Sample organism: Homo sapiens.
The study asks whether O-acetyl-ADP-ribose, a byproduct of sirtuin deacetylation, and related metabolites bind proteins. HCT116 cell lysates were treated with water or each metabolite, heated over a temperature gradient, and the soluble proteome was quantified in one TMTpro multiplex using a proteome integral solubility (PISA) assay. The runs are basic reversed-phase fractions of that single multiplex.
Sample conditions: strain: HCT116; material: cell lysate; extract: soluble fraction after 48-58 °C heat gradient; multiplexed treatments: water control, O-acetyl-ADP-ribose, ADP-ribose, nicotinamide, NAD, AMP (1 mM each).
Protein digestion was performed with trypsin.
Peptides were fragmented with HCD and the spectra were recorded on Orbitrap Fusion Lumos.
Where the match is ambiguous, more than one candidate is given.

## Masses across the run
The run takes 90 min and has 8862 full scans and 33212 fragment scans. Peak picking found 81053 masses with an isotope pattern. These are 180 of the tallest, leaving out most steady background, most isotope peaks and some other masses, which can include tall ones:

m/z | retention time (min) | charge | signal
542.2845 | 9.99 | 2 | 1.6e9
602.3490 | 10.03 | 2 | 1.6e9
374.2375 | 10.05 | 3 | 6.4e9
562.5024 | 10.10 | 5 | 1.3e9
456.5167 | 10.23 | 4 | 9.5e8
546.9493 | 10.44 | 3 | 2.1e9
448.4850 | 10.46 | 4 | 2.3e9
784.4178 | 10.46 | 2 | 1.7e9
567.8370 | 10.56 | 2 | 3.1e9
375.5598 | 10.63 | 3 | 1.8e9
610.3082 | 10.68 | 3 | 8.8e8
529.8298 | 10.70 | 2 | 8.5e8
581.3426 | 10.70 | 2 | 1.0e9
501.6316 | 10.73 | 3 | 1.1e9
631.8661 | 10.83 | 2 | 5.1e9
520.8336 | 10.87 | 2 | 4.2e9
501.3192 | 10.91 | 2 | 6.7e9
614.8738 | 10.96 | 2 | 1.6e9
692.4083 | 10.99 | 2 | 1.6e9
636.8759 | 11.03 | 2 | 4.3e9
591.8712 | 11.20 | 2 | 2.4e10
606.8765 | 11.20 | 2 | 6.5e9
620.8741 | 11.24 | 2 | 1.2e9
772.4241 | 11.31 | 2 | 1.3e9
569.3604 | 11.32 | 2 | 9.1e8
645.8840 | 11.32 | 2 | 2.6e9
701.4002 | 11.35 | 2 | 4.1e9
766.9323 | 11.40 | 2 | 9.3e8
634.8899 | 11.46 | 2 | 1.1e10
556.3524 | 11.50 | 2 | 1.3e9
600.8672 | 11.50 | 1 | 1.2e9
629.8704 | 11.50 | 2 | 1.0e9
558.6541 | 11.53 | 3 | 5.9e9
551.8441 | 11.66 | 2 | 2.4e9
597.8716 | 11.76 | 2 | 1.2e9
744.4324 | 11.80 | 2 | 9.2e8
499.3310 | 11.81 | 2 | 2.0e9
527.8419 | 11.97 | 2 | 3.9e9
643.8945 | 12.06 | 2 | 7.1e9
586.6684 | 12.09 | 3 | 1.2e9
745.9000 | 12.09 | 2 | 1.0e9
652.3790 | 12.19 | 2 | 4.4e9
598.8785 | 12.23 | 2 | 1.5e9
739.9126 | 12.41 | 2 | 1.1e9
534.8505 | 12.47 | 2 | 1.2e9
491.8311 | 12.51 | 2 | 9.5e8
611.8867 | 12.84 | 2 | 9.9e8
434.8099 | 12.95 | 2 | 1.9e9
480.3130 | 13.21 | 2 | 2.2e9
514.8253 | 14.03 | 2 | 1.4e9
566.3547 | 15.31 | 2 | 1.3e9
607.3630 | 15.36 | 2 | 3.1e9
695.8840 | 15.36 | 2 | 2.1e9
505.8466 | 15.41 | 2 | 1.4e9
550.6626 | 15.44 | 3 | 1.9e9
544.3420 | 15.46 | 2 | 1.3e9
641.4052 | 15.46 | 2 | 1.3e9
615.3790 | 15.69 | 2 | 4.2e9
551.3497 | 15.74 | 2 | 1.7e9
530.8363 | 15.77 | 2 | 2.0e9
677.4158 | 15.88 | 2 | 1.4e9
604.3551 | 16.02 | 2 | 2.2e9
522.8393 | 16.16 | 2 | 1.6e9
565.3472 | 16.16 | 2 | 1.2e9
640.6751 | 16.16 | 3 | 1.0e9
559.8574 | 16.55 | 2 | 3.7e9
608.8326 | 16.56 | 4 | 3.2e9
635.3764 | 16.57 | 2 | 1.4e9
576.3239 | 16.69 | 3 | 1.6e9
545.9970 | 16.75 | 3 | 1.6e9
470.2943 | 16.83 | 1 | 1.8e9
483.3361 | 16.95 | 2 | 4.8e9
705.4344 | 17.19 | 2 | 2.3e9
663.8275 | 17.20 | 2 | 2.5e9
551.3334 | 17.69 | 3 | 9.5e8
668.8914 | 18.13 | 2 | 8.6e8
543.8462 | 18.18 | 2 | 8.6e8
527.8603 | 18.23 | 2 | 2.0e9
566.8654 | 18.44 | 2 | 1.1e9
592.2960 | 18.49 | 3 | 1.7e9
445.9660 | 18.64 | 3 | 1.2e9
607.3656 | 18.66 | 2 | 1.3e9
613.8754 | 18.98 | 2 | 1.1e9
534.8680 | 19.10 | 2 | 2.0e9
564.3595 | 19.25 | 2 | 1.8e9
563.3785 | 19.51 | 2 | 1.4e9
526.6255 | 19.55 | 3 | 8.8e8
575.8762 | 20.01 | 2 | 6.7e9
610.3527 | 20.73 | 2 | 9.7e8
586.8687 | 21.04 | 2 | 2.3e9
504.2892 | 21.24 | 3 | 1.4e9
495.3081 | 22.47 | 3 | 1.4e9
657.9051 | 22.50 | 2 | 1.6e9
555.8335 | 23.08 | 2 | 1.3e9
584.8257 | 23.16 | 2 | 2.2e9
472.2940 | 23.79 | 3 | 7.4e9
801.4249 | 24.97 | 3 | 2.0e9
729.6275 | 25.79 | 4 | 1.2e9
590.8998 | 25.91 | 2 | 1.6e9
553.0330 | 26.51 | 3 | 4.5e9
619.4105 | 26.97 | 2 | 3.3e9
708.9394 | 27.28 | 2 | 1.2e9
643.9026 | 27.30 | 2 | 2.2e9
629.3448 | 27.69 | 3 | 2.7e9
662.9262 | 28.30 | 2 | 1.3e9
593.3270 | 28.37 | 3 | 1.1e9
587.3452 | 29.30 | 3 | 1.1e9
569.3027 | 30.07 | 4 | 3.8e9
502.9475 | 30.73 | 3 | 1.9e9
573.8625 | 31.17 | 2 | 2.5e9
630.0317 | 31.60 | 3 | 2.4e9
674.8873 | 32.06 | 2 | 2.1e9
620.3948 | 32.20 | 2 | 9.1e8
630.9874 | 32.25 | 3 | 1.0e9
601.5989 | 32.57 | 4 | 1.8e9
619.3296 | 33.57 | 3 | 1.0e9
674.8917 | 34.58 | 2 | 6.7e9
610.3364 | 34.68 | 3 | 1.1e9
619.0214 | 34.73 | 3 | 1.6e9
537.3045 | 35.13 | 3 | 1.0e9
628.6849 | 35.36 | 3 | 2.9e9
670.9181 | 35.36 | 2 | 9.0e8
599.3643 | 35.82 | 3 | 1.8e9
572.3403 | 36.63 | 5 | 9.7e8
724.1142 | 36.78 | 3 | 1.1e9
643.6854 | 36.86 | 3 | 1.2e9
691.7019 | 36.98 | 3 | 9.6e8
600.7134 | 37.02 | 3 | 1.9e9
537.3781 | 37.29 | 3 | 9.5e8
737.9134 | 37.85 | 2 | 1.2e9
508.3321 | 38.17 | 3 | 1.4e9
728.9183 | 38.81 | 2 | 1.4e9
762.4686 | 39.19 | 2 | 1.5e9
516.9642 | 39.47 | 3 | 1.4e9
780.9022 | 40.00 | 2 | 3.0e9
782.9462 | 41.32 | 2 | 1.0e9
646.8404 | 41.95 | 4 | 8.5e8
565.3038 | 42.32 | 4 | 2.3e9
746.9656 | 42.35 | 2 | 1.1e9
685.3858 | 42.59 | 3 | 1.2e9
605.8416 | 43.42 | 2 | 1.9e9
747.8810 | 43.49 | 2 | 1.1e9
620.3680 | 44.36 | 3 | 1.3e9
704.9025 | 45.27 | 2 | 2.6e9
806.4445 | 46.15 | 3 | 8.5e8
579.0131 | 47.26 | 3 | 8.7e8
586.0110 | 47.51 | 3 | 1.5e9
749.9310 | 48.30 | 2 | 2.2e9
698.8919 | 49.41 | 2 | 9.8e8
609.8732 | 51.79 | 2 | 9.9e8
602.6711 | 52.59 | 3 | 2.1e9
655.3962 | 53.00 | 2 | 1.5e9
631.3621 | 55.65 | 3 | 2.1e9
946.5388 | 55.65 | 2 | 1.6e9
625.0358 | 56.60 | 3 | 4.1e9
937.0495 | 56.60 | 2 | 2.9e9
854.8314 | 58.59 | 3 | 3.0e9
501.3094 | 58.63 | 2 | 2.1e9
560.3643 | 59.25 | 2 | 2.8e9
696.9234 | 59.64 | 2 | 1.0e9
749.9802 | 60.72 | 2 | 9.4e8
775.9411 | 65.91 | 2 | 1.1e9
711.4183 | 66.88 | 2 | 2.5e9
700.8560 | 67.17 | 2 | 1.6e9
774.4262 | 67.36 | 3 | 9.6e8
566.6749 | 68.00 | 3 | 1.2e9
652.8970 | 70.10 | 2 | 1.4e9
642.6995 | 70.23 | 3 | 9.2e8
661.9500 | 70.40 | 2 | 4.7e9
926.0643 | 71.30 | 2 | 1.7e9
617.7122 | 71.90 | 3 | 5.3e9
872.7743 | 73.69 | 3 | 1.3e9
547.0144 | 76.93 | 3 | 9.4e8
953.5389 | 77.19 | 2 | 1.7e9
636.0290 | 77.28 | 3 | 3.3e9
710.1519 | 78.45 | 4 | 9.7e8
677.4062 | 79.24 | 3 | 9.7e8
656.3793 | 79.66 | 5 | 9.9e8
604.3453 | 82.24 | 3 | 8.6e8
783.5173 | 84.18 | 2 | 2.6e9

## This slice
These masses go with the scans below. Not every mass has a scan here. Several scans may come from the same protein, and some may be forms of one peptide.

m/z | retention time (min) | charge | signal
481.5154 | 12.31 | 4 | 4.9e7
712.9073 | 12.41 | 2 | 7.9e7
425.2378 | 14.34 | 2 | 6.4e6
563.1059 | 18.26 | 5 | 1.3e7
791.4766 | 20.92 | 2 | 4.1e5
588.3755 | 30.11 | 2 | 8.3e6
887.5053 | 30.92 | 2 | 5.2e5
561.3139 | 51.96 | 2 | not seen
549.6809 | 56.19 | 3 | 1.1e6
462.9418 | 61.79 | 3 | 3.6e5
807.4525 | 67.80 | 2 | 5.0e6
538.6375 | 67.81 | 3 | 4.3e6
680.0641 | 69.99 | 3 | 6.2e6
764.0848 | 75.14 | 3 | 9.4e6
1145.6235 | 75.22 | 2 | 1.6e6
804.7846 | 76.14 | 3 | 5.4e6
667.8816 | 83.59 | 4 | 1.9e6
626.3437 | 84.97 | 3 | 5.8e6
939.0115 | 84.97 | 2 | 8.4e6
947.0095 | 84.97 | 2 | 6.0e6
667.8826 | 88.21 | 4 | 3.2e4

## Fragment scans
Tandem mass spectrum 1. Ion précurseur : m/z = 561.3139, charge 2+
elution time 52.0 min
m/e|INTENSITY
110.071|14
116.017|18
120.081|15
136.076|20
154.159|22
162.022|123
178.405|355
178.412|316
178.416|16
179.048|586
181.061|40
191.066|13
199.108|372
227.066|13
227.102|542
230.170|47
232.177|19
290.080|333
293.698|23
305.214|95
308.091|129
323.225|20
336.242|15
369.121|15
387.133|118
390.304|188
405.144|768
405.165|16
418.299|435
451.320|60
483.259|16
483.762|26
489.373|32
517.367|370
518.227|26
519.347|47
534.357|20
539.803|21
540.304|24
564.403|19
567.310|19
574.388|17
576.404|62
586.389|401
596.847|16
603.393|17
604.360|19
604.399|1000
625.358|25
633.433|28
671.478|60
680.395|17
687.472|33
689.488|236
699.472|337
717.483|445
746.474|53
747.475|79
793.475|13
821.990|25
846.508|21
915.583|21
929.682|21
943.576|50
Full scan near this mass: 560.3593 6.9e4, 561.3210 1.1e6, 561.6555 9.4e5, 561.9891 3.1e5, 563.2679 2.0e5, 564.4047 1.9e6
Annotation: [(179.048, "y1"), (308.091, "y2"), (405.144, "y3"), (518.227, "y4"), (418.299, "b1"), (517.367, "b2"), (604.399, "b3"), (717.483, "b4"), (943.576, "b6"), (290.080, "y2-H2O"), (387.133, "y3-H2O"), (586.389, "b3-H2O"), (699.472, "b4-H2O"), (390.304, "a1"), (489.373, "a2"), (576.404, "a3"), (689.488, "a4"), (915.583, "a6"), (199.108, "internal PE-CO"), (227.102, "internal PE"), (305.214, "intact tag")]
Candidate sequences:
* [TMTpro]-IVSLPEC[Carbamidomethyl]	very high

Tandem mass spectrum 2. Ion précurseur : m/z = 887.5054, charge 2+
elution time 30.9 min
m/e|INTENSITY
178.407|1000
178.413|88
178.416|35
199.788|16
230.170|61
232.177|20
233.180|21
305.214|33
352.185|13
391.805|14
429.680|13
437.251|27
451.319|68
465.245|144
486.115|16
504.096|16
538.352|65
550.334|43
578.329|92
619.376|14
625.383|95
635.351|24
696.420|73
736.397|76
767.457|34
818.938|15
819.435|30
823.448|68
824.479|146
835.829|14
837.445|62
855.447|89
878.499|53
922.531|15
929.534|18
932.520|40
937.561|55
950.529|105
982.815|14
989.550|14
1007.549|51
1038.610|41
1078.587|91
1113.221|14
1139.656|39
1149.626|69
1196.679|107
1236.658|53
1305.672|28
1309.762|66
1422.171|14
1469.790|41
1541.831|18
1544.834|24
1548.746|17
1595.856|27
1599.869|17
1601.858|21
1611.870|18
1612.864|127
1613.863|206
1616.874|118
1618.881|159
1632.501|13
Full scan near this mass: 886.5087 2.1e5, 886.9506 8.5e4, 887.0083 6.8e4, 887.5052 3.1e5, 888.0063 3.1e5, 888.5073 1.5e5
Annotation: [(451.319, "y1"), (538.352, "y2"), (625.383, "y3"), (696.420, "y4"), (767.457, "y5"), (824.479, "y6"), (937.561, "y7"), (1038.610, "y8"), (1139.656, "y9"), (1196.679, "y10"), (1309.762, "y11"), (465.245, "b1"), (578.329, "b2"), (635.351, "b3"), (736.397, "b4"), (837.445, "b5"), (950.529, "b6"), (1007.549, "b7"), (1078.587, "b8"), (1149.626, "b9"), (1236.658, "b10"), (819.435, "b5-H2O"), (932.520, "b6-H2O"), (1305.672, "b11-H2O"), (437.251, "a1"), (550.334, "a2"), (922.531, "a6"), (878.499, "precursor-H2O++"), (305.214, "intact tag")]
Candidate sequences:
* [TMTpro]-C[Carbamidomethyl]IGTTLGAASSK[TMTpro]	very high

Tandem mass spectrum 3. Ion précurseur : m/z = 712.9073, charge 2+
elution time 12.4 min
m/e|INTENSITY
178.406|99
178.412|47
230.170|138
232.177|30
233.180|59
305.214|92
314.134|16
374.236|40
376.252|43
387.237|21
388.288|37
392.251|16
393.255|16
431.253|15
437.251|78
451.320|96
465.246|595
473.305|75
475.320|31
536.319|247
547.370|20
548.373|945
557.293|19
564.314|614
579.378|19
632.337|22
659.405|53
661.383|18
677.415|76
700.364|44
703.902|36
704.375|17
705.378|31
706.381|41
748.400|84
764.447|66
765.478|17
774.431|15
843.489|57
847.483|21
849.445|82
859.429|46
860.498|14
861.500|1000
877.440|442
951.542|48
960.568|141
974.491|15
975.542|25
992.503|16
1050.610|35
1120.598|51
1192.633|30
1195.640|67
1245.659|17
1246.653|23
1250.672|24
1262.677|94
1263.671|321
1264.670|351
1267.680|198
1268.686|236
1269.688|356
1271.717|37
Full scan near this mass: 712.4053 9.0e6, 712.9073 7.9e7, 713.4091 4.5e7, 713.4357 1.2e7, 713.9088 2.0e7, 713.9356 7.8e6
Annotation: [(451.320, "y1"), (548.373, "y2"), (677.415, "y3"), (764.447, "y4"), (861.500, "y5"), (431.253, "y5++"), (960.568, "y6"), (465.246, "b1"), (564.314, "b2"), (748.400, "b4"), (877.440, "b5"), (974.491, "b6"), (659.405, "y3-H2O"), (843.489, "y5-H2O"), (859.429, "b5-H2O"), (437.251, "a1"), (536.319, "a2"), (849.445, "a5"), (703.902, "precursor-H2O++"), (314.134, "internal PSE"), (305.214, "intact tag")]
Candidate sequences:
* [TMTpro]-C[Carbamidomethyl]VPSEPK[TMTpro]	very high

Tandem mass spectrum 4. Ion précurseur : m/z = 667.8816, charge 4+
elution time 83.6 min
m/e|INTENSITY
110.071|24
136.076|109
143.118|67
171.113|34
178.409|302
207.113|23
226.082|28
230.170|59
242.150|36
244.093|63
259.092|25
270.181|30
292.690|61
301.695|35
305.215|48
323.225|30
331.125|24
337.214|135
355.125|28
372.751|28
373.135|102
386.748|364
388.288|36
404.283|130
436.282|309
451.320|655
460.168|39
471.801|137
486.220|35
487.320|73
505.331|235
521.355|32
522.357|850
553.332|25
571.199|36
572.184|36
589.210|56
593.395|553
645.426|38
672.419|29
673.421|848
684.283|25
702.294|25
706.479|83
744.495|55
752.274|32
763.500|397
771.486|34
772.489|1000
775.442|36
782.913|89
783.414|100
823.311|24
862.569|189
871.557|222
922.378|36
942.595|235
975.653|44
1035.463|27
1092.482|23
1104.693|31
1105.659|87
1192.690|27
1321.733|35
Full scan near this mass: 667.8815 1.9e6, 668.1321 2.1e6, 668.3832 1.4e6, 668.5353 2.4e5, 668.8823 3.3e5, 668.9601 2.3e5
Annotation: [(451.320, "y1"), (522.357, "y2"), (593.395, "y3"), (706.479, "y4"), (763.500, "y5"), (862.569, "y6"), (975.653, "y7"), (1104.693, "y8"), (404.283, "b1"), (505.331, "b2"), (673.421, "b4"), (772.489, "b5"), (871.557, "b6"), (942.595, "b7"), (1105.659, "b8"), (1192.690, "b9"), (1321.733, "b10"), (487.320, "b2-H2O"), (645.426, "a4"), (744.495, "a5"), (143.118, "internal AV-CO"), (171.113, "internal AV"), (226.082, "internal EN-H2O"), (242.150, "internal GLA"), (244.093, "internal EN"), (259.092, "internal EE"), (270.181, "internal AVV"), (331.125, "internal SEN"), (355.125, "internal ENE-H2O"), (373.135, "internal ENE"), (460.168, "internal SENE"), (486.220, "internal NEEI"), (136.076, "Y immonium"), (305.215, "intact tag")]
Candidate sequences:
* [TMTpro]-VTPAVVAYSENEEIVGLAAK[TMTpro]	very high

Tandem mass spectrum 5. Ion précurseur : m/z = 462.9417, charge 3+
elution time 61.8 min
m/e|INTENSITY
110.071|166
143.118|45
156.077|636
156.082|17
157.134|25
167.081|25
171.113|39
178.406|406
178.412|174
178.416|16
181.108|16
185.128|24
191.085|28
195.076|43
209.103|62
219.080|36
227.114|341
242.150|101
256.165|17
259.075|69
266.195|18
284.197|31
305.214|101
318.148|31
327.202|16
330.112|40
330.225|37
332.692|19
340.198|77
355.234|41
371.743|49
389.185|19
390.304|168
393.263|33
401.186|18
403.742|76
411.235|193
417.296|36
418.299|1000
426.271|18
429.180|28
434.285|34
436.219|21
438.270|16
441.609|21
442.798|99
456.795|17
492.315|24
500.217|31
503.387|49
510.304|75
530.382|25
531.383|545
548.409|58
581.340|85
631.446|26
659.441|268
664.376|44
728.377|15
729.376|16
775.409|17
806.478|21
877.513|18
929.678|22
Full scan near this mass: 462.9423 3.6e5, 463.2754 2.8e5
Annotation: [(156.077, "y1"), (227.114, "y2"), (340.198, "y3"), (411.235, "y4"), (510.304, "y5"), (581.340, "y6"), (728.377, "y7"), (418.299, "b1"), (531.383, "b2"), (659.441, "b3"), (806.478, "b4"), (877.513, "b5"), (209.103, "y2-H2O"), (664.376, "y7-CH4SO"), (390.304, "a1"), (503.387, "a2"), (631.446, "a3"), (441.609, "precursor-CH4SO+++"), (143.118, "internal AV-CO"), (157.134, "internal AL-CO"), (171.113, "internal AV"), (185.128, "internal AL"), (191.085, "internal M[Oxidation]A-CO"), (219.080, "internal M[Oxidation]A"), (242.150, "internal IQ"), (256.165, "internal ALA"), (284.197, "internal VAL"), (318.148, "internal M[Oxidation]AV"), (355.234, "internal AVAL"), (389.185, "internal IQM[Oxidation]"), (110.071, "H immonium"), (305.214, "intact tag")]
Candidate sequences:
* [TMTpro]-LIQM[Oxidation]AVALAH	very high

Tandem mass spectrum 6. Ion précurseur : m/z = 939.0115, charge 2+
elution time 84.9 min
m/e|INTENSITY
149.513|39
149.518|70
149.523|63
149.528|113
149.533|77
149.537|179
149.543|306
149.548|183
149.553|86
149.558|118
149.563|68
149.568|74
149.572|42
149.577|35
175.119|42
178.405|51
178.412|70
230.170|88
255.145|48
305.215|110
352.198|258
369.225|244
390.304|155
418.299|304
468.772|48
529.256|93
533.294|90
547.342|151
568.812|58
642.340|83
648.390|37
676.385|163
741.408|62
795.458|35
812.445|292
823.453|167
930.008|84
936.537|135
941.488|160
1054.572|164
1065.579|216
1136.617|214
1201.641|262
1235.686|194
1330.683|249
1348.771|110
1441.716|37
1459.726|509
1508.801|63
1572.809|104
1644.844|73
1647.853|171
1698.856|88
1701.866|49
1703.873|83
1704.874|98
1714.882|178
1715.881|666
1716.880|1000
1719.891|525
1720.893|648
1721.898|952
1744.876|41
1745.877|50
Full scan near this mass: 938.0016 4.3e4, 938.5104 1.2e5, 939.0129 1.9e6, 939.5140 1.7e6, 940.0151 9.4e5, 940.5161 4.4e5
Annotation: [(175.119, "y1"), (369.225, "y3"), (529.256, "y4"), (642.340, "y5"), (741.408, "y6"), (812.445, "y7"), (941.488, "y8"), (1054.572, "y9"), (1201.641, "y10"), (1330.683, "y11"), (1459.726, "y12"), (418.299, "b1"), (547.342, "b2"), (676.385, "b3"), (823.453, "b4"), (936.537, "b5"), (1065.579, "b6"), (1136.617, "b7"), (1235.686, "b8"), (1348.771, "b9"), (1508.801, "b10"), (255.145, "y2-NH3"), (352.198, "y3-NH3"), (1441.716, "y12-H2O"), (390.304, "a1"), (648.390, "a3"), (795.458, "a4"), (930.008, "precursor-H2O++"), (305.215, "intact tag")]
Candidate sequences:
* [TMTpro]-IEEFLEAVLC[Carbamidomethyl]PPR	very high

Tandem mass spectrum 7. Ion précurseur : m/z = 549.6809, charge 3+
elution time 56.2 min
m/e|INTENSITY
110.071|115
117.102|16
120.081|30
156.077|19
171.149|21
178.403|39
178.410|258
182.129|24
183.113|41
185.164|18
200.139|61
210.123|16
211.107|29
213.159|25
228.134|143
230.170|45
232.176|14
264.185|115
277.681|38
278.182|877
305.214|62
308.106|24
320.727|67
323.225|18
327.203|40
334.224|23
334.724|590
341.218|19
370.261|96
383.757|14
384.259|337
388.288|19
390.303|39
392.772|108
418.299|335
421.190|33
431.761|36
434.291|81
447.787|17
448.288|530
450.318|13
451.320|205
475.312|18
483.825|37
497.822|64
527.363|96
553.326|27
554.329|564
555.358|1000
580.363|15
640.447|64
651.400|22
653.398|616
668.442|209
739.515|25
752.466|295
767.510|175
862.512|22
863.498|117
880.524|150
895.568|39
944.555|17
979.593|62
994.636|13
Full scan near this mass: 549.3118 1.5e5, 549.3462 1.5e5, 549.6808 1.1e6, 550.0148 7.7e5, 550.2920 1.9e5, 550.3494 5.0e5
Annotation: [(451.320, "y1"), (554.329, "y2"), (653.398, "y3"), (327.203, "y3++"), (752.466, "y4"), (880.524, "y5"), (979.593, "y6"), (418.299, "b1"), (555.358, "b2"), (278.182, "b2++"), (668.442, "b3"), (334.724, "b3++"), (767.510, "b4"), (384.259, "b4++"), (895.568, "b5"), (448.288, "b5++"), (994.636, "b6"), (497.822, "b6++"), (434.291, "y1-NH3"), (863.498, "y5-NH3"), (390.303, "a1"), (527.363, "a2"), (640.447, "a3"), (739.515, "a4"), (185.164, "internal IV-CO"), (200.139, "internal VQ-CO"), (213.159, "internal IV"), (228.134, "internal VQ"), (341.218, "internal IVQ"), (110.071, "H immonium"), (305.214, "intact tag")]
Candidate sequences:
* [TMTpro]-LHIVQVVCK[TMTpro]	very high

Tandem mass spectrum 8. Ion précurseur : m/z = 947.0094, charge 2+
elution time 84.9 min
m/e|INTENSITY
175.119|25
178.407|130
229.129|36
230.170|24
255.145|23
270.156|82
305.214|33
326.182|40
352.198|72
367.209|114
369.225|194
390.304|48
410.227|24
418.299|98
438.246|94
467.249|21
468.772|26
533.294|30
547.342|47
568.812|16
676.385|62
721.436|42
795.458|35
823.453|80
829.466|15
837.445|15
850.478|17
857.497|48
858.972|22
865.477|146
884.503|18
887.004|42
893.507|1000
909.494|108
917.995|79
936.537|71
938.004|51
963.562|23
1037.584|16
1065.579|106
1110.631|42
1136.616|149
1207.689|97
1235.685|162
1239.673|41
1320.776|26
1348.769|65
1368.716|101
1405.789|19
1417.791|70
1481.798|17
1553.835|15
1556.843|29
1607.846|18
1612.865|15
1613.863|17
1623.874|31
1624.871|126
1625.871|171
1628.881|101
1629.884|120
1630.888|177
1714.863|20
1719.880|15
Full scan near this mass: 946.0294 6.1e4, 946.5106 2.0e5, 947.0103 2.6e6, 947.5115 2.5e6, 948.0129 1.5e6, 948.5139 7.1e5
Annotation: [(175.119, "y1"), (418.299, "b1"), (547.342, "b2"), (676.385, "b3"), (823.453, "b4"), (936.537, "b5"), (1065.579, "b6"), (1136.616, "b7"), (1235.685, "b8"), (1348.769, "b9"), (255.145, "y2-NH3"), (367.209, "y3-H2O"), (390.304, "a1"), (795.458, "a4"), (1037.584, "a6"), (1207.689, "a8"), (1320.776, "a9"), (938.004, "precursor-H2O++"), (305.214, "intact tag")]
Candidate sequences:
* [TMTpro]-IEEFLEAVLC[Carbamidomethyl]P[Oxidation]PR	low
* [TMTpro]-IEEFLEAVLC[Carbamidomethyl]PP[Oxidation]R	very low

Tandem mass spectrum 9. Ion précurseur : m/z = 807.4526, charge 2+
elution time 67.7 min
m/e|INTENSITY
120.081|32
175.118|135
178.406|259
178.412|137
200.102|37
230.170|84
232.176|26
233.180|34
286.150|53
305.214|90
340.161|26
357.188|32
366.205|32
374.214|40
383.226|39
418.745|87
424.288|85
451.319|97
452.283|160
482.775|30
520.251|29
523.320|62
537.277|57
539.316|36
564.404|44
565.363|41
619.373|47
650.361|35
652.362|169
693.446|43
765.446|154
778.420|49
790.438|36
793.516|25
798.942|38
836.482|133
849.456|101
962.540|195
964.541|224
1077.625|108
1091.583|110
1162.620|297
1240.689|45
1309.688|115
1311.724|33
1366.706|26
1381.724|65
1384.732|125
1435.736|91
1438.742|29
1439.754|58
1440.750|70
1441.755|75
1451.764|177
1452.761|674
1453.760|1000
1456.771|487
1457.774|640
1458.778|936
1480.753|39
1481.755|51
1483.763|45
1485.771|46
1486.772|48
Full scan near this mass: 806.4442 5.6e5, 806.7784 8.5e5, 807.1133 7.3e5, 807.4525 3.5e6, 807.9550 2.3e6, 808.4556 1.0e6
Annotation: [(175.118, "y1"), (374.214, "y3"), (537.277, "y4"), (650.361, "y5"), (778.420, "y6"), (849.456, "y7"), (962.540, "y8"), (1091.583, "y9"), (1162.620, "y10"), (452.283, "b1"), (523.320, "b2"), (652.362, "b3"), (765.446, "b4"), (836.482, "b5"), (964.541, "b6"), (1077.625, "b7"), (1240.689, "b8"), (1311.724, "b9"), (286.150, "y2-NH3"), (357.188, "y3-NH3"), (520.251, "y4-NH3"), (424.288, "a1"), (798.942, "precursor-NH3++"), (120.081, "F immonium"), (305.214, "intact tag")]
Candidate sequences:
* [TMTpro]-FAELAQIYAQR	very high

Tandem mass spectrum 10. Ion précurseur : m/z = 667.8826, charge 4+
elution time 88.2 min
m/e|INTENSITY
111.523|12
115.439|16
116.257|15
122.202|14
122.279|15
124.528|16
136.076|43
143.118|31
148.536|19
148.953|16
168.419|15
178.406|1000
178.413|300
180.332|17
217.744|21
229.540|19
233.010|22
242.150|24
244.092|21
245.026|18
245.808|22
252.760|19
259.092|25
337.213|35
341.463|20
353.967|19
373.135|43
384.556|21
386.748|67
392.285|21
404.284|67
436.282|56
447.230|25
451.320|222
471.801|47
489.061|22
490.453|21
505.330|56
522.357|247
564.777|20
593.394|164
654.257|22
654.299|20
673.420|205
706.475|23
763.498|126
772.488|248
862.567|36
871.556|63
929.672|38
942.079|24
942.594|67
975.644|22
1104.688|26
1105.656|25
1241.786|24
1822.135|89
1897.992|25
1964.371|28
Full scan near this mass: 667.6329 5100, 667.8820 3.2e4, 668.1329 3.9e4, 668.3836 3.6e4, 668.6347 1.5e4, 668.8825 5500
The same precursor as scan 4, but 5 min later. The peaks in common include that scan's y1, y2, y3, y4, y5, y6, y7 and y8.
Annotation: [(451.320, "y1"), (522.357, "y2"), (593.394, "y3"), (706.475, "y4"), (763.498, "y5"), (862.567, "y6"), (975.644, "y7"), (1104.688, "y8"), (404.284, "b1"), (505.330, "b2"), (673.420, "b4"), (772.488, "b5"), (871.556, "b6"), (942.594, "b7"), (1105.656, "b8"), (242.150, "internal GLA"), (244.092, "internal EN"), (259.092, "internal EE"), (373.135, "internal ENE"), (136.076, "Y immonium")]
Candidate sequences:
* [TMTpro]-VTPAVVAYSENEEIVGLAAK[TMTpro]	very high

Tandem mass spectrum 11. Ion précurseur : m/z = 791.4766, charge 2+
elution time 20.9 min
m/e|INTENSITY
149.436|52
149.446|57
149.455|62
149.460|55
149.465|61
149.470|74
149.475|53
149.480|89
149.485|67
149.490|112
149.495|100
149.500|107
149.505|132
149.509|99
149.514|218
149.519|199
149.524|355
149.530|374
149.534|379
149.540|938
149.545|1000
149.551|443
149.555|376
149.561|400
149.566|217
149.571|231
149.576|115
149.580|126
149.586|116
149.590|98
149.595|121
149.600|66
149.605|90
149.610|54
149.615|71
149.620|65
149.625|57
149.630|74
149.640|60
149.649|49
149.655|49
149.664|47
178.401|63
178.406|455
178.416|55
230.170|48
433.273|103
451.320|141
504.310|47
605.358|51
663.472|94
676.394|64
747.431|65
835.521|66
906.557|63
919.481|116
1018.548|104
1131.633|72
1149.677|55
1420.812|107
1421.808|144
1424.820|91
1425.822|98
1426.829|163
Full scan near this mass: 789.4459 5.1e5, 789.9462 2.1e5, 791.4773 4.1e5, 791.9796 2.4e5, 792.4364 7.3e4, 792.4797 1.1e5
Annotation: [(451.320, "y1"), (663.472, "y3"), (835.521, "y5"), (906.557, "y6"), (1149.677, "y9"), (433.273, "b1"), (504.310, "b2"), (605.358, "b3"), (676.394, "b4"), (747.431, "b5"), (919.481, "b7"), (1018.548, "b8"), (1131.633, "b9")]
Candidate sequences:
* [TMTpro]-QATAAGDVIK[TMTpro]	high

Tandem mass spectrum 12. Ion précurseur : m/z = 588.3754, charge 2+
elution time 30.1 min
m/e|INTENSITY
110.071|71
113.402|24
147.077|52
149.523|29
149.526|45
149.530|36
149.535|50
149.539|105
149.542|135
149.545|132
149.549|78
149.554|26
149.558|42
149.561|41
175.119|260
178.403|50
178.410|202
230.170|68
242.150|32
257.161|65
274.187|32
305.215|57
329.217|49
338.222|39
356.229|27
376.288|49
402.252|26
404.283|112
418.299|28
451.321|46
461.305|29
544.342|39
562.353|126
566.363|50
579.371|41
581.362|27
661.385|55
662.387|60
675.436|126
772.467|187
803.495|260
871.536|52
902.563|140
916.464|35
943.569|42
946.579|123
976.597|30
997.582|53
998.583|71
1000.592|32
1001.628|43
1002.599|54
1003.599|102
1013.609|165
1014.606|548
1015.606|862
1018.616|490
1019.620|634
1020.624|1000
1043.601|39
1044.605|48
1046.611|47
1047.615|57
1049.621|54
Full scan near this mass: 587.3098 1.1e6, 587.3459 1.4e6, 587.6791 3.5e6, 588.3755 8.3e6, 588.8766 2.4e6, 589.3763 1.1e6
Annotation: [(175.119, "y1"), (274.187, "y2"), (772.467, "y7"), (404.283, "b1"), (461.305, "b2"), (562.353, "b3"), (675.436, "b4"), (803.495, "b5"), (902.563, "b6"), (1001.628, "b7"), (257.161, "y2-NH3"), (356.229, "y3-NH3"), (544.342, "b3-H2O"), (376.288, "a1"), (579.371, "precursor-H2O++"), (305.215, "intact tag")]
Candidate sequences:
* [TMTpro]-VGTLQVVR	very high

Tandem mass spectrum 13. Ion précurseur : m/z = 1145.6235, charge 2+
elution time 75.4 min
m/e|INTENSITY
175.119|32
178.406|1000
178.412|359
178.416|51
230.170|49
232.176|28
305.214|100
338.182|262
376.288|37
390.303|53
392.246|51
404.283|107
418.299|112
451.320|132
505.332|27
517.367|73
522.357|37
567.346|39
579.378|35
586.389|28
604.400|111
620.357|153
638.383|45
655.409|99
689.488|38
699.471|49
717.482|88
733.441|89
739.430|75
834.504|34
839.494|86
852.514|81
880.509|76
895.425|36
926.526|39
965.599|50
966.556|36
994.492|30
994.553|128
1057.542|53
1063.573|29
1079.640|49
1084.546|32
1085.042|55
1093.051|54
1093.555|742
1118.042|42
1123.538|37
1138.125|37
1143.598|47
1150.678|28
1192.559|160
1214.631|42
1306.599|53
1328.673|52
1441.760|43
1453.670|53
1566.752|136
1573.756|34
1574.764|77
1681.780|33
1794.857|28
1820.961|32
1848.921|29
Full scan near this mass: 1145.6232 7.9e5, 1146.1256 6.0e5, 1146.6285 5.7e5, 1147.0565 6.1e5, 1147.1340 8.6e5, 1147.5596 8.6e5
Relative to scan 1, this peptide measures about 1168.62 Da heavier. Recurring here: scan 1's b1, b2, b3 and b4. Shifted by that mass: that scan's y3 to 1573.756 (y11 here).
Annotation: [(451.320, "y1"), (522.357, "y2"), (579.378, "y3"), (839.494, "y5"), (926.526, "y6"), (1573.756, "y11"), (418.299, "b1"), (517.367, "b2"), (604.400, "b3"), (717.482, "b4"), (505.332, "y2-NH3"), (586.389, "b3-H2O"), (699.471, "b4-H2O"), (390.303, "a1"), (689.488, "a4"), (305.214, "intact tag")]
Candidate sequences:
* [TMTpro]-IVSLPEC[Carbamidomethyl]FNSPYGAK[TMTpro]	very high

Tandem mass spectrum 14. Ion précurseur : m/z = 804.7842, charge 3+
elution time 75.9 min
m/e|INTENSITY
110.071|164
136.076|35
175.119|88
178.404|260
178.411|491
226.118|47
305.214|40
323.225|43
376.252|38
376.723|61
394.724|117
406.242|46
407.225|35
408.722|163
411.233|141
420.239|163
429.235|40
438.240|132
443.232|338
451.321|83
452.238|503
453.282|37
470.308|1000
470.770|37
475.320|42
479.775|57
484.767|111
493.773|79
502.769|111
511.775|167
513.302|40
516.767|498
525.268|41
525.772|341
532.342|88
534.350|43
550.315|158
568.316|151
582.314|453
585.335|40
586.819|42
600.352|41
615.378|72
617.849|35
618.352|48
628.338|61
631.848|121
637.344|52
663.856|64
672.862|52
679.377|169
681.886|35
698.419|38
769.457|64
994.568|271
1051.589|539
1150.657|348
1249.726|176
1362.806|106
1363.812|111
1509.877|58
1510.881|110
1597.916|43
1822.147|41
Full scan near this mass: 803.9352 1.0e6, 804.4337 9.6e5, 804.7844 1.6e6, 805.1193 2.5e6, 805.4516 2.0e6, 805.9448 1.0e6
Annotation: [(175.119, "y1"), (470.308, "y4"), (585.335, "y5"), (698.419, "y6"), (769.457, "y7"), (994.568, "y9"), (1051.589, "y10"), (1150.657, "y11"), (1249.726, "y12"), (1362.806, "y13"), (1509.877, "y14"), (376.252, "b1"), (475.320, "b2"), (532.342, "b3"), (679.377, "b4"), (408.722, "b5++"), (452.238, "b6++"), (525.772, "b7++"), (582.314, "b8++"), (631.848, "b9++"), (453.282, "y4-NH3"), (376.723, "y7-NH3++"), (615.378, "b4-CH4SO"), (443.232, "b6-H2O++"), (516.767, "b7-H2O++"), (226.118, "internal PQ"), (525.268, "internal PQALD"), (110.071, "H immonium"), (305.214, "intact tag"), (1363.812, "y13 isotope")]
Candidate sequences:
* [TMTpro]-AVGM[Oxidation]HSFLVVGPQALDPVVR	very high

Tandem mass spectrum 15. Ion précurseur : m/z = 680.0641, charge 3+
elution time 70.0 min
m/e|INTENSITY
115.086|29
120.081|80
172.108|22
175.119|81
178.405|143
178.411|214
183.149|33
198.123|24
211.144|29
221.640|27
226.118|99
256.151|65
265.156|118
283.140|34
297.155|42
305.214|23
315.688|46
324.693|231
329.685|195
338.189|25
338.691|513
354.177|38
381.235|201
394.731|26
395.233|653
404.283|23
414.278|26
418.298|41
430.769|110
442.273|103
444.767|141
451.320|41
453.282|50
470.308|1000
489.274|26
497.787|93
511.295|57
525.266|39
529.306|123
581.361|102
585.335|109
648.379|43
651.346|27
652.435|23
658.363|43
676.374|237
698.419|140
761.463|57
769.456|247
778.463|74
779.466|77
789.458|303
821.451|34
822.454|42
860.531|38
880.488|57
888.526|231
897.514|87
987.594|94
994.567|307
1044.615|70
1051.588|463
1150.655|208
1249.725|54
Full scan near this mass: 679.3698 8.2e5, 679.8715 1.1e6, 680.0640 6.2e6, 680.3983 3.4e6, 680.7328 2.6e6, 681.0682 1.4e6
Compared with scan 14, this peptide measures about 374.16 Da lighter. Recurring here: scan 14's y4, y5, y6, y7, y9, y10, y11 and y12. Moved by the same mass, divided by the ion's charge: scan 14's b5++ to 221.640 (b1++ here), b6++ to 265.156 (b2++ here), b7++ to 338.691 (b3++ here), b8++ to 395.233 (b4++ here), b9++ to 444.767 (b5++ here).
Annotation: [(175.119, "y1"), (470.308, "y4"), (585.335, "y5"), (698.419, "y6"), (769.456, "y7"), (897.514, "y8"), (994.567, "y9"), (497.787, "y9++"), (1051.588, "y10"), (1150.655, "y11"), (1249.725, "y12"), (442.273, "b1"), (221.640, "b1++"), (529.306, "b2"), (265.156, "b2++"), (676.374, "b3"), (338.691, "b3++"), (789.458, "b4"), (395.233, "b4++"), (888.526, "b5"), (444.767, "b5++"), (987.594, "b6"), (1044.615, "b7"), (453.282, "y4-NH3"), (880.488, "y8-NH3"), (489.274, "y9-NH3++"), (511.295, "b2-H2O"), (256.151, "b2-H2O++"), (658.363, "b3-H2O"), (329.685, "b3-H2O++"), (414.278, "a1"), (648.379, "a3"), (761.463, "a4"), (860.531, "a5"), (198.123, "internal PQ-CO"), (226.118, "internal PQ"), (283.140, "internal GPQ"), (297.155, "internal PQA"), (354.177, "internal GPQA"), (525.266, "internal PQALD"), (120.081, "F immonium"), (305.214, "intact tag")]
Candidate sequences:
* [TMTpro]-HSFLVVGPQALDPVVR	very high

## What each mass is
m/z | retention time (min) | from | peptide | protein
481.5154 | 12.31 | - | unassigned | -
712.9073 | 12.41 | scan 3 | [TMTpro]-C[Carbamidomethyl]VPSEPK[TMTpro] | PDE12
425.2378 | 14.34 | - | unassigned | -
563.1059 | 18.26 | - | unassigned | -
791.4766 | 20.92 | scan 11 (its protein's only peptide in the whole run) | [TMTpro]-QATAAGDVIK[TMTpro] | UQCRC2 (rests on one peptide)
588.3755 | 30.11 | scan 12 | [TMTpro]-VGTLQVVR | MROH1
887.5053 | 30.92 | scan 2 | [TMTpro]-C[Carbamidomethyl]IGTTLGAASSK[TMTpro] | MROH1
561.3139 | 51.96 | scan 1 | [TMTpro]-IVSLPEC[Carbamidomethyl] | NIT2
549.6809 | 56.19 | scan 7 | [TMTpro]-LHIVQVVCK[TMTpro] | CLIC1
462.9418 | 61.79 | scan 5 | [TMTpro]-LIQM[Oxidation]AVALAH | PDE12
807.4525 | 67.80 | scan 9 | [TMTpro]-FAELAQIYAQR | NIT2
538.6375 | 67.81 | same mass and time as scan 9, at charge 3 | [TMTpro]-FAELAQIYAQR | NIT2
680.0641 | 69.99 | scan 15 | [TMTpro]-HSFLVVGPQALDPVVR | HDHD3
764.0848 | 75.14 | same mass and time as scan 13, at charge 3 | [TMTpro]-IVSLPEC[Carbamidomethyl]FNSPYGAK[TMTpro] | NIT2
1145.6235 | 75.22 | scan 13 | [TMTpro]-IVSLPEC[Carbamidomethyl]FNSPYGAK[TMTpro] | NIT2
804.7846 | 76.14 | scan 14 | [TMTpro]-AVGM[Oxidation]HSFLVVGPQALDPVVR | HDHD3
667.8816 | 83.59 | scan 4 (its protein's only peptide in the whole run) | [TMTpro]-VTPAVVAYSENEEIVGLAAK[TMTpro] | HSPA14 (rests on one peptide)
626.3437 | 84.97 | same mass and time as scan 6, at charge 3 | [TMTpro]-IEEFLEAVLC[Carbamidomethyl]PPR | CLIC1
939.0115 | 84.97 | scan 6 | [TMTpro]-IEEFLEAVLC[Carbamidomethyl]PPR | CLIC1
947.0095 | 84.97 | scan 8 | [TMTpro]-IEEFLEAVLC[Carbamidomethyl]P[Oxidation]PR (only a guess) | CLIC1, if the peptide is right
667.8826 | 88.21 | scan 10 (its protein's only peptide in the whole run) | [TMTpro]-VTPAVVAYSENEEIVGLAAK[TMTpro] | HSPA14 (rests on one peptide)

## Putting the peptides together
- Scans 1, 9 and 13: 3 peptides of Omega-amidase NIT2 (NIT2, Q9NQR4). These scans cover residues 38-52 and 158-168 of its 276 residues.
- Scans 2 and 12: 2 peptides of Maestro heat-like repeat-containing protein family member 1 (MROH1, Q8NDA8). These scans cover residues 367-374 and 651-662 of its 1641 residues.
- Scans 3 and 5: 2 peptides of 2',5'-phosphodiesterase 12 (PDE12, Q6L8Q7). These scans cover residues 42-48 and 468-477 of its 609 residues.
- Scans 6 and 7: 2 peptides of Chloride intracellular channel protein 1 (CLIC1, O00299). These scans cover residues 80-92 and 184-192 of its 241 residues. Scan 8 may belong here too.
- Scans 14 and 15: 2 peptides of Haloacid dehalogenase-like hydrolase domain-containing protein 3 (HDHD3, Q9BSH5). These scans cover residues 203-222 of its 251 residues.